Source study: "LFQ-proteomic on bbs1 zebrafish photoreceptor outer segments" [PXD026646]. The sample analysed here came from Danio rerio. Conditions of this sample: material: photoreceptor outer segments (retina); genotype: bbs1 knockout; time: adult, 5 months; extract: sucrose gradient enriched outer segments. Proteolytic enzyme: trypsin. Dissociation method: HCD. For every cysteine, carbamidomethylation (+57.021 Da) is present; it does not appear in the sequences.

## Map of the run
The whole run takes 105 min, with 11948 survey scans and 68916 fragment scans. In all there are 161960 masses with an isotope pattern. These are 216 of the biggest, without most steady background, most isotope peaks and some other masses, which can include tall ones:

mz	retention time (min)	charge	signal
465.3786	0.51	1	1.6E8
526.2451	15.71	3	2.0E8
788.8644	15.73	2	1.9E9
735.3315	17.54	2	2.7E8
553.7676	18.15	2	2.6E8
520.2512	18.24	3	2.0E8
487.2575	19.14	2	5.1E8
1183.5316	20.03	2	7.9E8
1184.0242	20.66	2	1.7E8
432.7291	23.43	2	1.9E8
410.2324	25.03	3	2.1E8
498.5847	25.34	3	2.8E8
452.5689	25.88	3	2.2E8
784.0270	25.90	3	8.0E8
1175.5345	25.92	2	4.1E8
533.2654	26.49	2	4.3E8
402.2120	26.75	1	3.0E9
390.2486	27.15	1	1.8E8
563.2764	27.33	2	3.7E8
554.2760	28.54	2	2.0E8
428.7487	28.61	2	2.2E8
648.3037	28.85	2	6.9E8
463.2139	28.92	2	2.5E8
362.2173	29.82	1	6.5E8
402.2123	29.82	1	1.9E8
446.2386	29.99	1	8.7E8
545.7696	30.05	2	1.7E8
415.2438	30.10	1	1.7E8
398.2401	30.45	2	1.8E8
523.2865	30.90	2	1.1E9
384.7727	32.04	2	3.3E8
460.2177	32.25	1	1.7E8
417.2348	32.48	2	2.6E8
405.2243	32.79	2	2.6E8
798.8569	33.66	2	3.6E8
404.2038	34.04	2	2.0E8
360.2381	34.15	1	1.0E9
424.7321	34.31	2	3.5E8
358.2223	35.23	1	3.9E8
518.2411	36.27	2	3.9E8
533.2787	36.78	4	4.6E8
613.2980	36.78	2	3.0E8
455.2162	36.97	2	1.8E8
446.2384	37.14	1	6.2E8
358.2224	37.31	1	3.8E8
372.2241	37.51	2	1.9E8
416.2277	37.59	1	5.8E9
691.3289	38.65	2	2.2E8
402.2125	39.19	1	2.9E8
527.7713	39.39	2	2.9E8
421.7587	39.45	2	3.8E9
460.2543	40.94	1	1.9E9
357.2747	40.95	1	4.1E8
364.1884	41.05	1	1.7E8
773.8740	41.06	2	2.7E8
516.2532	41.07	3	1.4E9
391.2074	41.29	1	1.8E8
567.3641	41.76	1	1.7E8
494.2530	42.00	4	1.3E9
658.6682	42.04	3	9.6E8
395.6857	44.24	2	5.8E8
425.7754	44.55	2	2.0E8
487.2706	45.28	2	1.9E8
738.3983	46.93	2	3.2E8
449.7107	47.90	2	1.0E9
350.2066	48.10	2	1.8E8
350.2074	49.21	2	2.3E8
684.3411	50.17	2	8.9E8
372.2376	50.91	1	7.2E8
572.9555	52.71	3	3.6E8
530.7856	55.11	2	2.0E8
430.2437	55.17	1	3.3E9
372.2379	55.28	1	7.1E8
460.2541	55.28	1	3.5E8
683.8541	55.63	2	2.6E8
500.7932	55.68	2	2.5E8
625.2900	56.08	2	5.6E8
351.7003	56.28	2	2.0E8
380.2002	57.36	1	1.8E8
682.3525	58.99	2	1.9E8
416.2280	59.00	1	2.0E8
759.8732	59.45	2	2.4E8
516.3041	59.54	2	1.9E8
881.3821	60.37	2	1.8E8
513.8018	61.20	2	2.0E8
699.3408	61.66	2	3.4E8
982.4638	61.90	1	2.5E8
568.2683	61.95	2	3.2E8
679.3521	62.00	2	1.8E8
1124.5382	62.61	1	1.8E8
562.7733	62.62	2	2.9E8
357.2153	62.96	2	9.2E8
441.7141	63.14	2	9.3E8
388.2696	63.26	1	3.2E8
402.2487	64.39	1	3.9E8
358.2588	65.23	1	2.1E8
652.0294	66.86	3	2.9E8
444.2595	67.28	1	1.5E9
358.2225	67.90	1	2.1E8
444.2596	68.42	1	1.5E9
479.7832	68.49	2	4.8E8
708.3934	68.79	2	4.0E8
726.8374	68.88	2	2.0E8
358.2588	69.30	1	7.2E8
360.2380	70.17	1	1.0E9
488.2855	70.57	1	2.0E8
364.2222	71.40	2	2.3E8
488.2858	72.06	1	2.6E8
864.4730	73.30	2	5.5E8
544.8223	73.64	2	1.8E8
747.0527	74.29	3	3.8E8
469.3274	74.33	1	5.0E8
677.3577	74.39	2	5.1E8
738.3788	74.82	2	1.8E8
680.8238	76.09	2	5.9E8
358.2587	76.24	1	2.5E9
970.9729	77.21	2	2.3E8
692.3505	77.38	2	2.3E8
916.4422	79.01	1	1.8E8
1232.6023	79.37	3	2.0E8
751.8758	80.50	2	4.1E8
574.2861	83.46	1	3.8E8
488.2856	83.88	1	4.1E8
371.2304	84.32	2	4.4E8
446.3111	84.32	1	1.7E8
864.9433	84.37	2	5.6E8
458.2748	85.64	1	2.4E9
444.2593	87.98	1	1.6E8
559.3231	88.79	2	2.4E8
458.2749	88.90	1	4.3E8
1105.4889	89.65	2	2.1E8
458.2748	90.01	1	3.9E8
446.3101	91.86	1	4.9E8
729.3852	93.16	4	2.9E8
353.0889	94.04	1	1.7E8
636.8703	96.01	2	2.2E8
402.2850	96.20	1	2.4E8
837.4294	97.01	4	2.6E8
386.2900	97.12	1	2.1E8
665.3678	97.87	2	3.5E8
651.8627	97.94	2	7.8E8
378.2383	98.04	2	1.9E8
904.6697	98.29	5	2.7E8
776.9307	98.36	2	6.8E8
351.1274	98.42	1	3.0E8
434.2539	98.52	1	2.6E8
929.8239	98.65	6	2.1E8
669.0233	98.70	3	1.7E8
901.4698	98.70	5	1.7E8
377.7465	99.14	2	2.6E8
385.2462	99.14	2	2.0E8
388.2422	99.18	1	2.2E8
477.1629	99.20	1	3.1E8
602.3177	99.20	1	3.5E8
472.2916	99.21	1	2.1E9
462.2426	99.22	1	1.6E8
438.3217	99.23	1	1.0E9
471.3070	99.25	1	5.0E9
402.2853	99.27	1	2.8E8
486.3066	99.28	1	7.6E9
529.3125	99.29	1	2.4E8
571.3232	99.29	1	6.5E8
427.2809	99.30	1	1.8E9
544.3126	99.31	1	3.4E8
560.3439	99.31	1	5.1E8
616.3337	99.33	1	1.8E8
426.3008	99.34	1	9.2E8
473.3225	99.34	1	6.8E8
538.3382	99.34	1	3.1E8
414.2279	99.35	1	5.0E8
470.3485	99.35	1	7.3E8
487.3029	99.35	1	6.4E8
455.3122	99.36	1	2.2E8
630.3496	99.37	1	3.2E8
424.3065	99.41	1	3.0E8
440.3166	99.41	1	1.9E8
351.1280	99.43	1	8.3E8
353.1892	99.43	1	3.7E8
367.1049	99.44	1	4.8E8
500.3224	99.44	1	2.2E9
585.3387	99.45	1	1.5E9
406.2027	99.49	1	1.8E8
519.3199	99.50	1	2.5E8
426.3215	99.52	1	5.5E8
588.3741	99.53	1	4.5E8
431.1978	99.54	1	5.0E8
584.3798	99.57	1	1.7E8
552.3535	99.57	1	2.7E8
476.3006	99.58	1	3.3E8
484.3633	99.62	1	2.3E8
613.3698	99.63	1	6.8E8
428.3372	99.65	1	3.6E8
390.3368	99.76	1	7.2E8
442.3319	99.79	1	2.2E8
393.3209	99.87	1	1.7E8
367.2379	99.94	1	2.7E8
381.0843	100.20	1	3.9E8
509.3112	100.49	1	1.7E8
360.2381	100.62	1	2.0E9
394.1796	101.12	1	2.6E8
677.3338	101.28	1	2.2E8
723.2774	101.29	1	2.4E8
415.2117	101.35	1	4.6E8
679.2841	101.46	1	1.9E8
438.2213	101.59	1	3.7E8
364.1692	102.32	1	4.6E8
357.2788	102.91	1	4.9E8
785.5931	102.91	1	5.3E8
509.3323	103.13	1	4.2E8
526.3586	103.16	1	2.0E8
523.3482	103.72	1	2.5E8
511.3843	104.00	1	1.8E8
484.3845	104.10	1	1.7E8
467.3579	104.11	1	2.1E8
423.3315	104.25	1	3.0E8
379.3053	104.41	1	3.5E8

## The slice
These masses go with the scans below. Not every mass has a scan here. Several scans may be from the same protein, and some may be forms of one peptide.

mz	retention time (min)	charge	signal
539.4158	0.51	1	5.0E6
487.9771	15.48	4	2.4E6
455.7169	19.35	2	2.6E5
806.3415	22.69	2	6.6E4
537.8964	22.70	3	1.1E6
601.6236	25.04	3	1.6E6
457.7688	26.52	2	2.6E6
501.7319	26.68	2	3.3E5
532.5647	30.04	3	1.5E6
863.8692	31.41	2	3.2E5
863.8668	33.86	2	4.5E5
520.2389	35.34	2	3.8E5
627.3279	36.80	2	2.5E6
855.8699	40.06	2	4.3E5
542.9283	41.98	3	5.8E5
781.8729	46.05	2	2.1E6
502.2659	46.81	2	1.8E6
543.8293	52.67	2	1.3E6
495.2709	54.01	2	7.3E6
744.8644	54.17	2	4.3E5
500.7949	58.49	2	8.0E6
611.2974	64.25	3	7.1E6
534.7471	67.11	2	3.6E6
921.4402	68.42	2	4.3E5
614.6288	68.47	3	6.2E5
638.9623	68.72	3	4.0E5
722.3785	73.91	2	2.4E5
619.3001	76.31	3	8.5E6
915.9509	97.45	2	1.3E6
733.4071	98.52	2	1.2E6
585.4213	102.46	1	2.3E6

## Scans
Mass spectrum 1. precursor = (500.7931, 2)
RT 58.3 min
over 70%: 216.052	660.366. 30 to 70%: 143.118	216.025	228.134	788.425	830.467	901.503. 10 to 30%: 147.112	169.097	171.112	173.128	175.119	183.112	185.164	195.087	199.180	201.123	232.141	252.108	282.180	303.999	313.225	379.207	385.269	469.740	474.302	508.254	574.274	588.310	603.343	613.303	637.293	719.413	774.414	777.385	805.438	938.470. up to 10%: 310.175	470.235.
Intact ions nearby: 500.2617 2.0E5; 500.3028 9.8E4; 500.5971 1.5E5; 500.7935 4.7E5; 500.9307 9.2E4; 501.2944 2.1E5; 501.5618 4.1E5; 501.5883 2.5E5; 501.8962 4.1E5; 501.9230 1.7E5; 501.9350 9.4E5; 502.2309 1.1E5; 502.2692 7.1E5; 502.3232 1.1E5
Possible peptides: {"VAGIGEVLSR": 0.99}
Protein: Mitofusin-2 (mfn2, A0A8M2BJP0)
Identified fragments:
143.118 → a2
171.112 → b2
175.119 → y1
228.134 → b3
474.302 → y4
603.343 → y5
660.366 → y6
830.467 → y8
901.503 → y9

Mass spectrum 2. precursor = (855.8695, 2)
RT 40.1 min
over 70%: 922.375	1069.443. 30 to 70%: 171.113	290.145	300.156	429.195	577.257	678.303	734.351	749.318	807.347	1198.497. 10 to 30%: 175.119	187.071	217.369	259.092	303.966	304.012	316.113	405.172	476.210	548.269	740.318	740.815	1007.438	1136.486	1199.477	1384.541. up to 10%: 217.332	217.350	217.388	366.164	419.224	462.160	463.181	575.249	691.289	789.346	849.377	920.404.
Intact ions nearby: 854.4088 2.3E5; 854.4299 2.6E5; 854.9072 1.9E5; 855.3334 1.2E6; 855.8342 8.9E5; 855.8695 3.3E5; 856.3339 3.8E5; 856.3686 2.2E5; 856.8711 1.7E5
Possible peptides: {"MSENLESADPSMTGNK": 0.90}
Protein: Ras-related protein Rab-3 (rab3aa, Q6DHJ2)
Identified fragments:
419.224 → y4
462.160 → b4
575.249 → b5
734.351 → y7
849.377 → y8
920.404 → y9
1007.438 → y10
1136.486 → y11

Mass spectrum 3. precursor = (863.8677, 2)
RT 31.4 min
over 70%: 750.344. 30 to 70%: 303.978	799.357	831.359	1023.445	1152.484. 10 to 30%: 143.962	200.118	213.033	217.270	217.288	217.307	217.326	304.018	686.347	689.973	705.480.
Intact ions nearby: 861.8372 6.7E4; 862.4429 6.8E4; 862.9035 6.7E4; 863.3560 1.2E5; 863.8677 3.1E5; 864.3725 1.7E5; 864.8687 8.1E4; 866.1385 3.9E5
Against scan 2, this peptide measures about 16.00 Da heavier. Moved by the same mass: that scan's y7 to 750.344, y10 to 1023.445, y11 to 1152.484.
Possible peptides: {"MSENLESADPSM(ox)TGNK": 0.60}
Protein: Ras-related protein Rab-3 (rab3aa, Q6DHJ2), if the peptide is right
Identified fragments:
686.347 → y7-CH4SO
750.344 → y7
1023.445 → y10
1152.484 → y11

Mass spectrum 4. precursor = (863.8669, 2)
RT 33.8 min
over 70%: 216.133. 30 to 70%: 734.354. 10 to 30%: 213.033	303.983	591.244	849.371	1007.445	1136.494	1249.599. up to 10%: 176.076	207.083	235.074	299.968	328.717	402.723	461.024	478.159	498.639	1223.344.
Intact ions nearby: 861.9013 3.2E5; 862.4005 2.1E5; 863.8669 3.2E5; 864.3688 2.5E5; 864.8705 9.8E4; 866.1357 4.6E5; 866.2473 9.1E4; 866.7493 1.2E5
Relative to scan 2, this peptide measures about 15.99 Da heavier. Recurring here: scan 2's y7, y8, y10 and y11. Moved by the same mass: scan 2's b4 to 478.159, b5 to 591.244.
Possible peptides: {"M(ox)SENLESADPSMTGNK": 0.90}
Protein: Ras-related protein Rab-3 (rab3aa, Q6DHJ2)
Identified fragments:
207.083 → a2
235.074 → b2
478.159 → b4
591.244 → b5
734.354 → y7
849.371 → y8
1007.445 → y10
1136.494 → y11

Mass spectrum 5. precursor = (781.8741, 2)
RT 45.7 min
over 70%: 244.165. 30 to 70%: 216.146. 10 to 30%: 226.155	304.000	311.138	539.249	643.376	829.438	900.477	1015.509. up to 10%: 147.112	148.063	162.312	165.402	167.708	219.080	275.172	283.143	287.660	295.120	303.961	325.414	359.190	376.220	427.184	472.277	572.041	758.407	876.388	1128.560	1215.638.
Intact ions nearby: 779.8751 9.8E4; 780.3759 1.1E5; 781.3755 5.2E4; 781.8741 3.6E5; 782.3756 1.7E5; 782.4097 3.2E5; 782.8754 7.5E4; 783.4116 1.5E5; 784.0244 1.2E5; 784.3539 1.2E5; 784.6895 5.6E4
Possible peptides: {"MSESLDAADPAVTGAK": 0.99}
Protein: Ras-related protein Rab-3 (rab3ab, Q5RGB5)
Identified fragments:
147.112 → y1
219.080 → b2
275.172 → y3
359.190 → y4-NH3
376.220 → y4
643.376 → y7
758.407 → y8
829.438 → y9
900.477 → y10
1015.509 → y11
1215.638 → y13

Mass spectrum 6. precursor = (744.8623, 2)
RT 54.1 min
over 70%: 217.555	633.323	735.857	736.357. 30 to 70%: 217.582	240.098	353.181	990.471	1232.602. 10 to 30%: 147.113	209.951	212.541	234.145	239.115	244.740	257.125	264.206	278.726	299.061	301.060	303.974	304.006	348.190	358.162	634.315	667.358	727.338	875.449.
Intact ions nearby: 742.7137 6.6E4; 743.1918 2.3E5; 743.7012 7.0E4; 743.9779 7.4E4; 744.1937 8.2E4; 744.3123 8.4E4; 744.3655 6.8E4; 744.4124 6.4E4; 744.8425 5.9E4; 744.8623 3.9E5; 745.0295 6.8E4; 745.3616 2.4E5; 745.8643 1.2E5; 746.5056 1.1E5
Possible peptides: {"QQLEDEIGDLNSK": 0.99}
Protein: Mitofusin-2 (mfn2, A0A8M2BJP0)
Identified fragments:
147.113 → y1
234.145 → y2
239.115 → b2-H2O
240.098 → b2-NH3
257.125 → b2
348.190 → y3
353.181 → b3-NH3
358.162 → LED internal
633.323 → y6
735.857 → prec-H2O 2+
736.357 → prec-NH3 2+
875.449 → y8
990.471 → y9
1232.602 → y11

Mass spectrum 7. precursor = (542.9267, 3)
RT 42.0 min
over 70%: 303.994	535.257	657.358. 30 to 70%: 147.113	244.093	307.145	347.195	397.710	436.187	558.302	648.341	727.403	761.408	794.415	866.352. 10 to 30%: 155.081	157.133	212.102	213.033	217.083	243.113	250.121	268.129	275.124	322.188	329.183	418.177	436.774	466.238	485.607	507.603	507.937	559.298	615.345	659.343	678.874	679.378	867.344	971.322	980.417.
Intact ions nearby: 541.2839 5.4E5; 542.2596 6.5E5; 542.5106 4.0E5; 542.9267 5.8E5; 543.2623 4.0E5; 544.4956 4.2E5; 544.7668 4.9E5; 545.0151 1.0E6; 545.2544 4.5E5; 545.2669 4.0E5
Possible peptides: {"KEDYNSELIVECK": 0.95}
Protein: Sodium/potassium-transporting ATPase subunit beta (atp1b3a, Q8QHI1)
Identified fragments:
147.113 → y1
268.129 → y4 2+
307.145 → y2
418.177 → y3-H2O
436.187 → y3
535.257 → y4
648.341 → y5
761.408 → y6
866.352 → b7

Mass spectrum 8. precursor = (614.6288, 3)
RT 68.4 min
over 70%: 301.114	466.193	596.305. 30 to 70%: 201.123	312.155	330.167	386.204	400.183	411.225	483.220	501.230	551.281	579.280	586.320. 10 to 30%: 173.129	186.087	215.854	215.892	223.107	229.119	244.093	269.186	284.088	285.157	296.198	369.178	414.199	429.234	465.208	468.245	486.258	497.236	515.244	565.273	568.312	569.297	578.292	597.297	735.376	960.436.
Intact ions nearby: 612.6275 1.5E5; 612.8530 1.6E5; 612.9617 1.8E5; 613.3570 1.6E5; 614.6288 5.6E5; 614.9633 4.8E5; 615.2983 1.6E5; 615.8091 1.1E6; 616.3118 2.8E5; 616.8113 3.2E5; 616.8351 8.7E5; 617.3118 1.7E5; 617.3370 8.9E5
Possible peptides: {"HLADQLGFEYYEASAK": 0.60}
Protein: a variant or close relative of Ras-related protein Rab-3 (rab3ab, Q5RGB5), if the peptide is right
Identified fragments:
201.123 → y2-NH3
497.236 → b9-H2O 2+
565.273 → b5
735.376 → b7
960.436 → y8

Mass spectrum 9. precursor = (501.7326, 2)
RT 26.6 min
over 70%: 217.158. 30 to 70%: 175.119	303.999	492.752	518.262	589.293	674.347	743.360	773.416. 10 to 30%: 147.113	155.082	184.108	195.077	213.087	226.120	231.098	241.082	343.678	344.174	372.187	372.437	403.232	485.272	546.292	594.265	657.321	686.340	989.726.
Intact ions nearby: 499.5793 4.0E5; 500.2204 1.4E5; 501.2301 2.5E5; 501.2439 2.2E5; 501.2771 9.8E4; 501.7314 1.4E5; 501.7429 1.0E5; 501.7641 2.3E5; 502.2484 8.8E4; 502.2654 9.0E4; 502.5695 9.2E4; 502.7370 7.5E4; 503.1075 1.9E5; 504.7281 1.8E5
Possible peptides: {"EEGPADLDR at M+1": 0.99}
Protein: Annexin (anxa6, A8KBY8)
Identified fragments:
155.082 → GP internal
175.119 → y1
226.120 → GPA internal
231.098 → a2
241.082 → b2-H2O
343.678 → y6 2+
372.187 → y7 2+
403.232 → y3
518.262 → y4
589.293 → y5
686.340 → y6
743.360 → y7

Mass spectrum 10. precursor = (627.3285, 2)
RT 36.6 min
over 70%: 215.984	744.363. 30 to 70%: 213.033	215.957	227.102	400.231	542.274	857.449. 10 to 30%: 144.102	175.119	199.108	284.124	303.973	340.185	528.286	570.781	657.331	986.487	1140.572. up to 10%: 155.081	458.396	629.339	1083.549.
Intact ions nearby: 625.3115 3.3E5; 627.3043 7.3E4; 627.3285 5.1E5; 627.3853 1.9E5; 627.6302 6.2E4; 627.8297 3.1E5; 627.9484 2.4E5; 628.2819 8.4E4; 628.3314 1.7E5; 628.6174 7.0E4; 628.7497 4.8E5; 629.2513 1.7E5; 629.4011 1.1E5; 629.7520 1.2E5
Possible peptides: {"LGPELSEQPQR": 0.99}
Protein: Ras-related protein Rab-3 (rab3aa, Q6DHJ2)
Identified fragments:
155.081 → GP internal
175.119 → y1
199.108 → PE-CO internal
227.102 → PE internal
284.124 → GPE internal
340.185 → PEL internal
400.231 → y3
528.286 → y4
542.274 → y9 2+
570.781 → y10 2+
657.331 → y5
744.363 → y6
857.449 → y7
986.487 → y8
1083.549 → y9
1140.572 → y10

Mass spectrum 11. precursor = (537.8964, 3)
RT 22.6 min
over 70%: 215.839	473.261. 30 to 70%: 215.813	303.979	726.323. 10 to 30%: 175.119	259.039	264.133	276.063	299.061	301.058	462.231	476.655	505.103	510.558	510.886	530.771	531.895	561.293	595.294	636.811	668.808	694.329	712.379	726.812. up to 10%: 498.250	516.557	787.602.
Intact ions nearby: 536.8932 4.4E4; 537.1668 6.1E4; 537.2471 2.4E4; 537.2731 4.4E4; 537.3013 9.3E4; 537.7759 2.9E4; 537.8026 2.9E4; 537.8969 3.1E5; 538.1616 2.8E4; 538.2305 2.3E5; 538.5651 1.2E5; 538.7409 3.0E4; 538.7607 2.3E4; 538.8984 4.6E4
Possible peptides: {"CDM(ox)EDERVVASER": 0.99}
Protein: Ras-related protein Rab-3 (rab3ab, Q5RGB5)
Identified fragments:
175.119 → y1
276.063 → b2
462.231 → y4
473.261 → y8 2+
476.655 → b7 2+
530.771 → y9 2+
531.895 → prec-H2O 3+
561.293 → y5
595.294 → y10 2+
636.811 → y11-CH4SO 2+
668.808 → y11 2+
694.329 → y12-CH4SO 2+
726.323 → y12 2+

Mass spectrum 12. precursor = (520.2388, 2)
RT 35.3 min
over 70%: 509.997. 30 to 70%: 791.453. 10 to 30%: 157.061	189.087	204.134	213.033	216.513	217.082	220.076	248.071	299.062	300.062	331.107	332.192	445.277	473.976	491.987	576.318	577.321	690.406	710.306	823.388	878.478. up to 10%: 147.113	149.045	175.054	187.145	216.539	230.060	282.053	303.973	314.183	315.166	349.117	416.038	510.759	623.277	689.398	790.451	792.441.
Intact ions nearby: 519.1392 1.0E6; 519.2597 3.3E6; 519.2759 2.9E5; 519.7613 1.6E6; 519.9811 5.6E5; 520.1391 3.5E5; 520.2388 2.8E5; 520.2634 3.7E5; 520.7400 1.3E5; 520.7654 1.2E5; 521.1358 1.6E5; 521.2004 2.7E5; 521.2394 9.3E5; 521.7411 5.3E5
Possible peptides: {"SELSGDFER": 0.90}
Protein: Annexin (anxa6, A8KBY8)
Identified fragments:
189.087 → a2
217.082 → b2
623.277 → y5
710.306 → y6
823.388 → y7

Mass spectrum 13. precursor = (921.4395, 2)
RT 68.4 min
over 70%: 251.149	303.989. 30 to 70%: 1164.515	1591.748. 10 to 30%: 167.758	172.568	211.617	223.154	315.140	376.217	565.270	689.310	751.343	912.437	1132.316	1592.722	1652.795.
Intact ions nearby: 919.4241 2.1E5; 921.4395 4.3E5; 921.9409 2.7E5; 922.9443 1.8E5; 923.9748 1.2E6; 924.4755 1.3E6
Possible peptides: {"HLADQLGFEYYEASAK": 0.90}
Protein: a variant or close relative of Ras-related protein Rab-3 (rab3ab, Q5RGB5)
Identified fragments:
223.154 → a2
251.149 → b2
376.217 → y4
565.270 → b5
912.437 → prec-H2O 2+
1164.515 → y10

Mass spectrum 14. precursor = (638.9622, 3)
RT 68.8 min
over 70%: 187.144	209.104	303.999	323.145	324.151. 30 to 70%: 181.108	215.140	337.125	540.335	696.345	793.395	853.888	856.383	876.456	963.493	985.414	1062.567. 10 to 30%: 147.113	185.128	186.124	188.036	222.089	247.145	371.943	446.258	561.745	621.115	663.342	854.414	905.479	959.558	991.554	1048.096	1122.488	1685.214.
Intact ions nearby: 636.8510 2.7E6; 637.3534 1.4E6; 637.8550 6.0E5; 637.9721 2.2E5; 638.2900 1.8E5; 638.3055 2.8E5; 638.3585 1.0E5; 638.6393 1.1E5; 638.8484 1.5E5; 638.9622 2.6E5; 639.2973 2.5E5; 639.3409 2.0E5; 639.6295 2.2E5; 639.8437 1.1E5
Possible peptides: {"HAWEVVAHECPNYFR": 0.90}
Protein: Aflatoxin B1 aldehyde reductase member 3 (akr7a3, Q6DHD5)
Identified fragments:
181.108 → a2
209.104 → b2
561.745 → y8 2+
696.345 → y5
793.395 → b7
853.888 → y13 2+
856.383 → y6
985.414 → y7
1122.488 → y8

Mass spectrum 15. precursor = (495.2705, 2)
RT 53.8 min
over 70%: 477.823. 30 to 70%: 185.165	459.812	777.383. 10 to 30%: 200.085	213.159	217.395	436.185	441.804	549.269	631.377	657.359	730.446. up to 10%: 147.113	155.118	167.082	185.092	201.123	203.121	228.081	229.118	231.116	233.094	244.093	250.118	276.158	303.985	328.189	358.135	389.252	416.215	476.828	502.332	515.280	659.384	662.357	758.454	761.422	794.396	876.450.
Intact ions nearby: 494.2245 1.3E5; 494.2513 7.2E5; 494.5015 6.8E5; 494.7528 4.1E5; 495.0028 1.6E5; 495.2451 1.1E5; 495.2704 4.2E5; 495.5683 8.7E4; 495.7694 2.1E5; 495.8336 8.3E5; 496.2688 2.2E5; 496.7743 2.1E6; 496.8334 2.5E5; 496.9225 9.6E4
Possible peptides: {"LVDIICEK": 0.99}
Protein: Ras-related protein Rab-3 (rab3ab, Q5RGB5)
Identified fragments:
147.113 → y1
185.165 → a2
213.159 → b2
276.158 → y2
328.189 → b3
436.185 → y3
549.269 → y4
662.357 → y5
777.383 → y6
876.450 → y7
Probably mixed in: EMVEIITR [z=2] - y3 389.252, y4 502.332, y5 631.377, y6 730.446

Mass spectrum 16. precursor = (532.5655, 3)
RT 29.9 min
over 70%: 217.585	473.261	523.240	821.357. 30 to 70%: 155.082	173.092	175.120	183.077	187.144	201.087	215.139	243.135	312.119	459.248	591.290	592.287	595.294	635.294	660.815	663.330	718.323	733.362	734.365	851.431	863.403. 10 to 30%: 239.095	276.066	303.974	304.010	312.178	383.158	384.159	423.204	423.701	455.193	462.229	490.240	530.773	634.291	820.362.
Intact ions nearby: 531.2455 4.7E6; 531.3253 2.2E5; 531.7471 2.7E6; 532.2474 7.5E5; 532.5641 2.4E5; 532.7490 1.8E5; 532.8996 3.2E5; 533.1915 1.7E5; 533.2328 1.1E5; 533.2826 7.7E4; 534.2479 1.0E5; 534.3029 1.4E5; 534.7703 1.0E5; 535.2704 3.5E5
Compared with scan 11, this peptide measures about 15.99 Da lighter. Shared peaks include scan 11's b2, y1, y4, y8 2+, y9 2+ and y10 2+. Moved by the same mass, divided by the ion's charge: that scan's y11 2+ to 660.815, y12 2+ to 718.323.
Possible peptides: {"CDMEDERVVASER": 0.99}
Protein: Ras-related protein Rab-3 (rab3ab, Q5RGB5)
Identified fragments:
175.120 → y1
276.066 → b2
462.229 → y4
473.261 → y8 2+
530.773 → y9 2+
595.294 → y10 2+
660.815 → y11 2+
718.323 → y12 2+

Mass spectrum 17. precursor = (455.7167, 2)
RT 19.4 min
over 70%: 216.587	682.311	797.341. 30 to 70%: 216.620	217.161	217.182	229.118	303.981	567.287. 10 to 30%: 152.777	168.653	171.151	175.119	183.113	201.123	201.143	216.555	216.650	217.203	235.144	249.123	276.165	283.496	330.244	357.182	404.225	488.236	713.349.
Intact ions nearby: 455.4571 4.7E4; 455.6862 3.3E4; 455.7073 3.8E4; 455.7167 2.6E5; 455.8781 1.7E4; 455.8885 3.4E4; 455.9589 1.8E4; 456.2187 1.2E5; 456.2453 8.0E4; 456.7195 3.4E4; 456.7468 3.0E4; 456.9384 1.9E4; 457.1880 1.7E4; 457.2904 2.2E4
Possible peptides: {"LDDYQTR": 0.99}
Protein: Caprin-1a isoform X1 (caprin1a, A0ACD6B5T4)
Identified fragments:
175.119 → y1
201.123 → a2
229.118 → b2
276.165 → y2
404.225 → y3
567.287 → y4
682.311 → y5
797.341 → y6

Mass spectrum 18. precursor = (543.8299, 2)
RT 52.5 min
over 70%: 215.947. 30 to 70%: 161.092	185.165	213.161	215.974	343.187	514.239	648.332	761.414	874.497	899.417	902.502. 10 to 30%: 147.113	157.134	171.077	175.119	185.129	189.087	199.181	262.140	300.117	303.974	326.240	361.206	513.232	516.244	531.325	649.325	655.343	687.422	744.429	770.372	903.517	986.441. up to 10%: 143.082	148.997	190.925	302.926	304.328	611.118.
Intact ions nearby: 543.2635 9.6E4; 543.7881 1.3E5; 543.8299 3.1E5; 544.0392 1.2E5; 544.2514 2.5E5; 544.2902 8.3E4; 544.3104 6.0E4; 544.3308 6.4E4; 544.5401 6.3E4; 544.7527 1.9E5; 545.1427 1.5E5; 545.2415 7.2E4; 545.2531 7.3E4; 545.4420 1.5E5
Possible peptides: {"VLIIGNSSVGK": 0.75}
Protein: Ras-related protein Rab-3 (rab3aa, Q6DHJ2), if the peptide is right
Identified fragments:
147.113 → y1
185.165 → a2
213.161 → b2
326.240 → b3
648.332 → y7
761.414 → y8
874.497 → y9
Probably mixed in: TSEDFFVDK [z=2] - b2 189.087, y2 262.140, y3 361.206, y5 655.343, y6 770.372, y7 899.417, y8 986.441

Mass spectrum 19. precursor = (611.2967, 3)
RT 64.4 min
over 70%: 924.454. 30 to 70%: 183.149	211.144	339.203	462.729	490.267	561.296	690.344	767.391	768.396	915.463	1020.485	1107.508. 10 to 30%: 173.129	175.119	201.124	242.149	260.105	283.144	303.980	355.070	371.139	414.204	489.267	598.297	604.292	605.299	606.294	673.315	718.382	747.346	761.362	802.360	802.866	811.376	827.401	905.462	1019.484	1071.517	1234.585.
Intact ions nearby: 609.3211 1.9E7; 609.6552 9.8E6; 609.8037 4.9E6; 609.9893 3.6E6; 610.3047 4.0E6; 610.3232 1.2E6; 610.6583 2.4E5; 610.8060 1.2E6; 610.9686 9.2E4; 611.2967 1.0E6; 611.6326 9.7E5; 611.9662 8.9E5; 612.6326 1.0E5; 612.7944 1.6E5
Possible peptides: {"PLQMQYFPHEGTIDR": 0.99}
Protein: Sodium/potassium-transporting ATPase subunit beta (atp1b3a, Q8QHI1)
Identified fragments:
175.119 → y1
183.149 → a2
211.144 → b2
242.149 → LQ internal
260.105 → QM internal
339.203 → b3
414.204 → y7 2+
462.729 → y8 2+
561.296 → y5
598.297 → b5
605.299 → prec-H2O 3+
673.315 → y6-NH3
690.344 → y6
747.346 → y12 2+
761.362 → b6
802.360 → y13-H2O 2+
802.866 → y13-NH3 2+
811.376 → y13 2+
827.401 → y7
924.454 → y8
1071.517 → y9
1234.585 → y10

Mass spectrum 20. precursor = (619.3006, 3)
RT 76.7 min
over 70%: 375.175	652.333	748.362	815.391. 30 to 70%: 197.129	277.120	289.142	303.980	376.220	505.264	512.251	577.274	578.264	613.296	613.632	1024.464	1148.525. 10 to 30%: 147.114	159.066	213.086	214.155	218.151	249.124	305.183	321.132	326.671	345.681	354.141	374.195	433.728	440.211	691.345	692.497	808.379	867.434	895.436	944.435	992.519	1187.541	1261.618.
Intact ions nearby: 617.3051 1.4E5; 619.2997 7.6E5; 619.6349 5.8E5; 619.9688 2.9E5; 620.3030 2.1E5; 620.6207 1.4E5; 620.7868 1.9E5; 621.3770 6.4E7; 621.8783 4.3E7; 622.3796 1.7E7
Possible peptides: {"QLSEHLGFEYFEASAK": 0.99}
Protein: Ras-related protein Rab-3 (rab3ab, Q5RGB5)
Identified fragments:
147.114 → y1
214.155 → a2
218.151 → y2
249.124 → FE-CO internal
277.120 → FE internal
289.142 → b5-H2O 2+
305.183 → y3
326.671 → y6 2+
345.681 → b6-H2O 2+
354.141 → SEH internal
374.195 → b7-H2O 2+
376.220 → y4
440.211 → b4-H2O
505.264 → y5
512.251 → b9-H2O 2+
577.274 → b5-H2O
578.264 → b5-NH3
613.296 → prec-H2O 3+
613.632 → prec-NH3 3+
652.333 → y6
691.345 → b6-NH3
748.362 → b7-NH3
815.391 → y7
895.436 → b8-NH3
944.435 → y8
1024.464 → b9-NH3
1148.525 → y10
1187.541 → b10-NH3
1261.618 → y11

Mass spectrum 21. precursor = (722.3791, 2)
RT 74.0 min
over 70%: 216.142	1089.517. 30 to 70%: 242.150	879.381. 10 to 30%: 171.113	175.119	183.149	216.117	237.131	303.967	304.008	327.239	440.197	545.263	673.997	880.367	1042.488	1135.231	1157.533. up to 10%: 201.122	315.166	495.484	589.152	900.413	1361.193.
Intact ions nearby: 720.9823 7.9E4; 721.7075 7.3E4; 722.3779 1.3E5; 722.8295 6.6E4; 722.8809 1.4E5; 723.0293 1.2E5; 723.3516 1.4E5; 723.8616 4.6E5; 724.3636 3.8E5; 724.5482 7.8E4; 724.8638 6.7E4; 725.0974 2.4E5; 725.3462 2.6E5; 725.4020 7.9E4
Possible peptides: {"LGALPLPEDAYER": 0.90}
Protein: Protocadherin-7b (pcdh7b, A0A0H2UKU4)
Identified fragments:
171.113 → b2
175.119 → y1
242.150 → b3
440.197 → y7 2+
545.263 → y9 2+
879.381 → y7
1089.517 → y9

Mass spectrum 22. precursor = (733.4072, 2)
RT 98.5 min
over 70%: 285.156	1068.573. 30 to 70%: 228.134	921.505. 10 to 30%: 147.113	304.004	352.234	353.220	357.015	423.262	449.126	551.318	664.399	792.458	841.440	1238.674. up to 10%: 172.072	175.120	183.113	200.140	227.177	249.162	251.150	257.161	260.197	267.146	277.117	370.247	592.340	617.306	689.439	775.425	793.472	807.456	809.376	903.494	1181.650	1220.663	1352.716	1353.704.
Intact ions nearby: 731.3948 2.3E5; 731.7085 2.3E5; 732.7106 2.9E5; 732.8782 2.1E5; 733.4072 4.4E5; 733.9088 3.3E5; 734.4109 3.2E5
Possible peptides: {"INGIFEQLGAYIK": 0.99}
Protein: Mitofusin-2 (mfn2, A0A8M2BJP0)
Identified fragments:
147.113 → y1
172.072 → NG internal
200.140 → a2
228.134 → b2
257.161 → a3
260.197 → y2
267.146 → b3-H2O
277.117 → FE internal
285.156 → b3
423.262 → y3
551.318 → y5
664.399 → y6
775.425 → y7-NH3
792.458 → y7
903.494 → y8-H2O
921.505 → y8
1068.573 → y9
1181.650 → y10
1220.663 → y11-H2O
1238.674 → y11
1352.716 → y12

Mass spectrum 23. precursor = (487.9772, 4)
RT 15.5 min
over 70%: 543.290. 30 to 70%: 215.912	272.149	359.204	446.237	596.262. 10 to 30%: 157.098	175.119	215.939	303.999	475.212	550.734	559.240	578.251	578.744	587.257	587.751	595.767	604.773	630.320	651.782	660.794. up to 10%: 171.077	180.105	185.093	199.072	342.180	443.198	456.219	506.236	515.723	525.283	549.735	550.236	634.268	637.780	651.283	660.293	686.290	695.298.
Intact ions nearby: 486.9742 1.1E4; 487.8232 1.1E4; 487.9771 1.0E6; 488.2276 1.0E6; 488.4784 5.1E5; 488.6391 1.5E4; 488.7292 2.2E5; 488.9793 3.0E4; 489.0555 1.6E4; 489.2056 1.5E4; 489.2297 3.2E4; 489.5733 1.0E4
Possible peptides: {"Q(deam)SLGHGQHGSGSGQSPSPSR": 0.50, "QSLGHGQHGSGSGQ(deam)SPSPSR": 0.20, "QSLGHGQ(deam)HGSGSGQSPSPSR": 0.15}
The fragments leave the site open.
Protein: Hornerin (HRNR, Q86YZ3, Homo sapiens), a common contaminant
Identified fragments (top candidate):
157.098 → SP-CO internal
175.119 → y1
180.105 → y3 2+
185.093 → SP internal
199.072 → b2-H2O
272.149 → y5 2+
342.180 → y3-NH3
359.204 → y3
443.198 → b9-H2O 2+
446.237 → y4
506.236 → b5-H2O
515.723 → b11-NH3 2+
525.283 → y5-H2O
543.290 → y5
559.240 → b12-NH3 2+
587.257 → b13-H2O 2+
587.751 → b13-NH3 2+
596.262 → b13 2+
630.320 → y6
651.283 → b14-H2O 2+
651.782 → b14-NH3 2+
660.293 → b14 2+
660.794 → b14 2+ iso1
695.298 → b15-NH3 2+

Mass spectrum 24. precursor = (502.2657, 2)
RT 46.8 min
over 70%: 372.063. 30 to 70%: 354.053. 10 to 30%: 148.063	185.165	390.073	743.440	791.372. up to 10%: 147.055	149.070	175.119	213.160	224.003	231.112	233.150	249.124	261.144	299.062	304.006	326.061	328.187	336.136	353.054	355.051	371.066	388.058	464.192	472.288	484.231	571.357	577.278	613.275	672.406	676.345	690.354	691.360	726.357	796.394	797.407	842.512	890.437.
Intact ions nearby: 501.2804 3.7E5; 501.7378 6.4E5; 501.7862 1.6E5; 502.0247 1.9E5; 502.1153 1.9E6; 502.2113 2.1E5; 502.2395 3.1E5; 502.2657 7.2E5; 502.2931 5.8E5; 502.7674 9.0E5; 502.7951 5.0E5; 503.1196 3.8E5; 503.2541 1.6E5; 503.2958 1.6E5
Possible peptides: {"LVDVICER": 0.99}
Protein: Ras-related protein Rab-3 (rab3aa, Q6DHJ2)
Identified fragments:
175.119 → y1
185.165 → a2
213.160 → b2
328.187 → b3
464.192 → y3
577.278 → y4
676.345 → y5
791.372 → y6
890.437 → y7

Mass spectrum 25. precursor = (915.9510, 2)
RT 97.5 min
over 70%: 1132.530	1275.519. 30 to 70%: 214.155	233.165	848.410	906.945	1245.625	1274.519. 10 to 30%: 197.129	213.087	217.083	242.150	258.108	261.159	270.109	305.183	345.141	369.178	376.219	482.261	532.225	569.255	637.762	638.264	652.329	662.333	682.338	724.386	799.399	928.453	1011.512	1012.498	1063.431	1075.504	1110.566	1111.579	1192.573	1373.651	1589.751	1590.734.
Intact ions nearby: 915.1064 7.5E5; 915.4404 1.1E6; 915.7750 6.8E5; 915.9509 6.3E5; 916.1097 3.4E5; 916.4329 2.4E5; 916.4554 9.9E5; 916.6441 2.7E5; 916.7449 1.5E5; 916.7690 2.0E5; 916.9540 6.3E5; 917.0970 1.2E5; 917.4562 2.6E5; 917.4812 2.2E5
Possible peptides: {"QLSEQLGFEFFEASAK": 0.99}
Protein: Ras-related protein Rab-3 (rab3aa, Q6DHJ2)
Identified fragments:
214.155 → a2
217.083 → SE internal
242.150 → b2
258.108 → EQ internal
305.183 → y3
345.141 → SEQ internal
376.219 → y4
569.255 → b5-NH3
652.329 → y6
682.338 → b6-NH3
799.399 → y7
906.945 → prec-H2O 2+
1075.504 → y9
1132.530 → y10
1245.625 → y11
1589.751 → y14

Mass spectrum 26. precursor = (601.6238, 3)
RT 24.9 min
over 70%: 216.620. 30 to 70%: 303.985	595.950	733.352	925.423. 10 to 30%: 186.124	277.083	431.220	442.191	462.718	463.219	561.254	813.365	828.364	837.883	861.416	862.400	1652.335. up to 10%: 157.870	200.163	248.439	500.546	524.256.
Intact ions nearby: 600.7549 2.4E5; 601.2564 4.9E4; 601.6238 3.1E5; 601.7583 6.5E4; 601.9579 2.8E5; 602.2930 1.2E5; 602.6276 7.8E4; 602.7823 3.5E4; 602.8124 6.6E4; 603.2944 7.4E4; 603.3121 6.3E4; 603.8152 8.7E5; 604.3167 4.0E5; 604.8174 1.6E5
Possible peptides: {"KSENPAEGKEPESSWK": 0.90}
Protein: Sodium/potassium-transporting ATPase subunit beta (atp1b3a, Q8QHI1)
Identified fragments:
442.191 → b4-NH3
462.718 → b9-NH3 2+
524.256 → y9 2+
595.950 → prec-NH3 3+
733.352 → y6
813.365 → b8
837.883 → y15 2+
862.400 → y7

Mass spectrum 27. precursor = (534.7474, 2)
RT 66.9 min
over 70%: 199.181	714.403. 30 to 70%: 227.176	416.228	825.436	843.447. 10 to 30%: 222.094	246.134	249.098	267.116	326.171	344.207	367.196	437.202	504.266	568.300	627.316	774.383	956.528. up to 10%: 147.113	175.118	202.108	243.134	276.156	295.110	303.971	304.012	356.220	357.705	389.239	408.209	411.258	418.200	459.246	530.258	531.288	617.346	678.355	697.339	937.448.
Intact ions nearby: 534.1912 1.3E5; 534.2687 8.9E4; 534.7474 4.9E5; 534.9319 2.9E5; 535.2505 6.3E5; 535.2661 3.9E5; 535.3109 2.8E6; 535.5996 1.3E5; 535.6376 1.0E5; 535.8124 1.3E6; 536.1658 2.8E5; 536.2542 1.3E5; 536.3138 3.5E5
Possible peptides: {"MYFPYYGK": 0.90}
Protein: Sodium/potassium-transporting ATPase subunit beta (atp1b3a, Q8QHI1)
Identified fragments:
147.113 → y1
267.116 → a2
295.110 → b2
367.196 → y3
530.258 → y4
627.316 → y5
774.383 → y6
937.448 → y7
Probably mixed in: LIEPIDLEK [z=2] - b2 227.176, y2 276.156, b3 356.220, y3 389.239, y4 504.266, y6 714.403, y7 843.447, y8 956.528

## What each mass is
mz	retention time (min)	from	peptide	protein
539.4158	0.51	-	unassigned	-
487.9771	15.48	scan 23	Q(deam)SLGHGQHGSGSGQSPSPSR (site uncertain)	HRNR of Homo sapiens, a contaminant
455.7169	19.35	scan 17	LDDYQTR	caprin1a
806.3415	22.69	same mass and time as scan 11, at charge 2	CDM(ox)EDERVVASER	rab3ab
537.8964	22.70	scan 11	CDM(ox)EDERVVASER	rab3ab
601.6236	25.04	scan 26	KSENPAEGKEPESSWK	atp1b3a
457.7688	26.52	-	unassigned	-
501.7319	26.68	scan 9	EEGPADLDR at M+1	anxa6
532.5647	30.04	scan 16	CDMEDERVVASER	rab3ab
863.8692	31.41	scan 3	MSENLESADPSM(ox)TGNK (uncertain)	rab3aa, if the peptide is right
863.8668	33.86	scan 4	M(ox)SENLESADPSMTGNK	rab3aa
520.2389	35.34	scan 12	SELSGDFER	anxa6
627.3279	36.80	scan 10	LGPELSEQPQR	rab3aa
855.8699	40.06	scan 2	MSENLESADPSMTGNK	rab3aa
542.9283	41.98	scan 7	KEDYNSELIVECK	atp1b3a
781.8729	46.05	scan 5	MSESLDAADPAVTGAK	rab3ab
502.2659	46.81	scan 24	LVDVICER	rab3aa
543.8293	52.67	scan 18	VLIIGNSSVGK (uncertain)	rab3aa, if the peptide is right
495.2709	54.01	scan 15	LVDIICEK	rab3ab
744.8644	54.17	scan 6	QQLEDEIGDLNSK	mfn2
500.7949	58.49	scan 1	VAGIGEVLSR	mfn2
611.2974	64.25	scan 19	PLQMQYFPHEGTIDR	atp1b3a
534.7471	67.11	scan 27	MYFPYYGK	atp1b3a
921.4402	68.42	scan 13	HLADQLGFEYYEASAK	a variant or close relative of rab3ab
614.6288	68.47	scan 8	HLADQLGFEYYEASAK (uncertain)	a variant or close relative of rab3ab, if the peptide is right
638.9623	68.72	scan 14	HAWEVVAHECPNYFR	akr7a3
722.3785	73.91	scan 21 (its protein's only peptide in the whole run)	LGALPLPEDAYER	pcdh7b (rests on one peptide)
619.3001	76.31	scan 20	QLSEHLGFEYFEASAK	rab3ab
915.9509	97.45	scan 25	QLSEQLGFEFFEASAK	rab3aa
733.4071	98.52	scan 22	INGIFEQLGAYIK	mfn2
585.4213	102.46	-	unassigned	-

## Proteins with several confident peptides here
- Scans 1, 6 and 22: 3 peptides of Mitofusin-2 (mfn2, A0A8M2BJP0). These scans cover residues 39-51, 85-94 and 708-720 of its 757 residues.
- Scans 2, 4, 10, 24 and 25: 4 peptides of Ras-related protein Rab-3 (rab3aa, Q6DHJ2). These scans cover residues 152-167 and 179-213 of its 220 residues. Scans 3 and 18 may belong here too.
- Scans 5, 11, 13, 15, 16 and 20: 5 peptides of Ras-related protein Rab-3 (rab3ab, Q5RGB5) or of its close relatives. Scan 8 may belong here too.
- Scans 7, 19, 26 and 27: 4 peptides of Sodium/potassium-transporting ATPase subunit beta (atp1b3a, Q8QHI1). These scans cover residues 4-19, 198-220 and 239-251 of its 278 residues.
- Scans 9 and 12: 2 peptides of Annexin (anxa6, A8KBY8). These scans cover residues 227-235 and 505-513 of its 667 residues.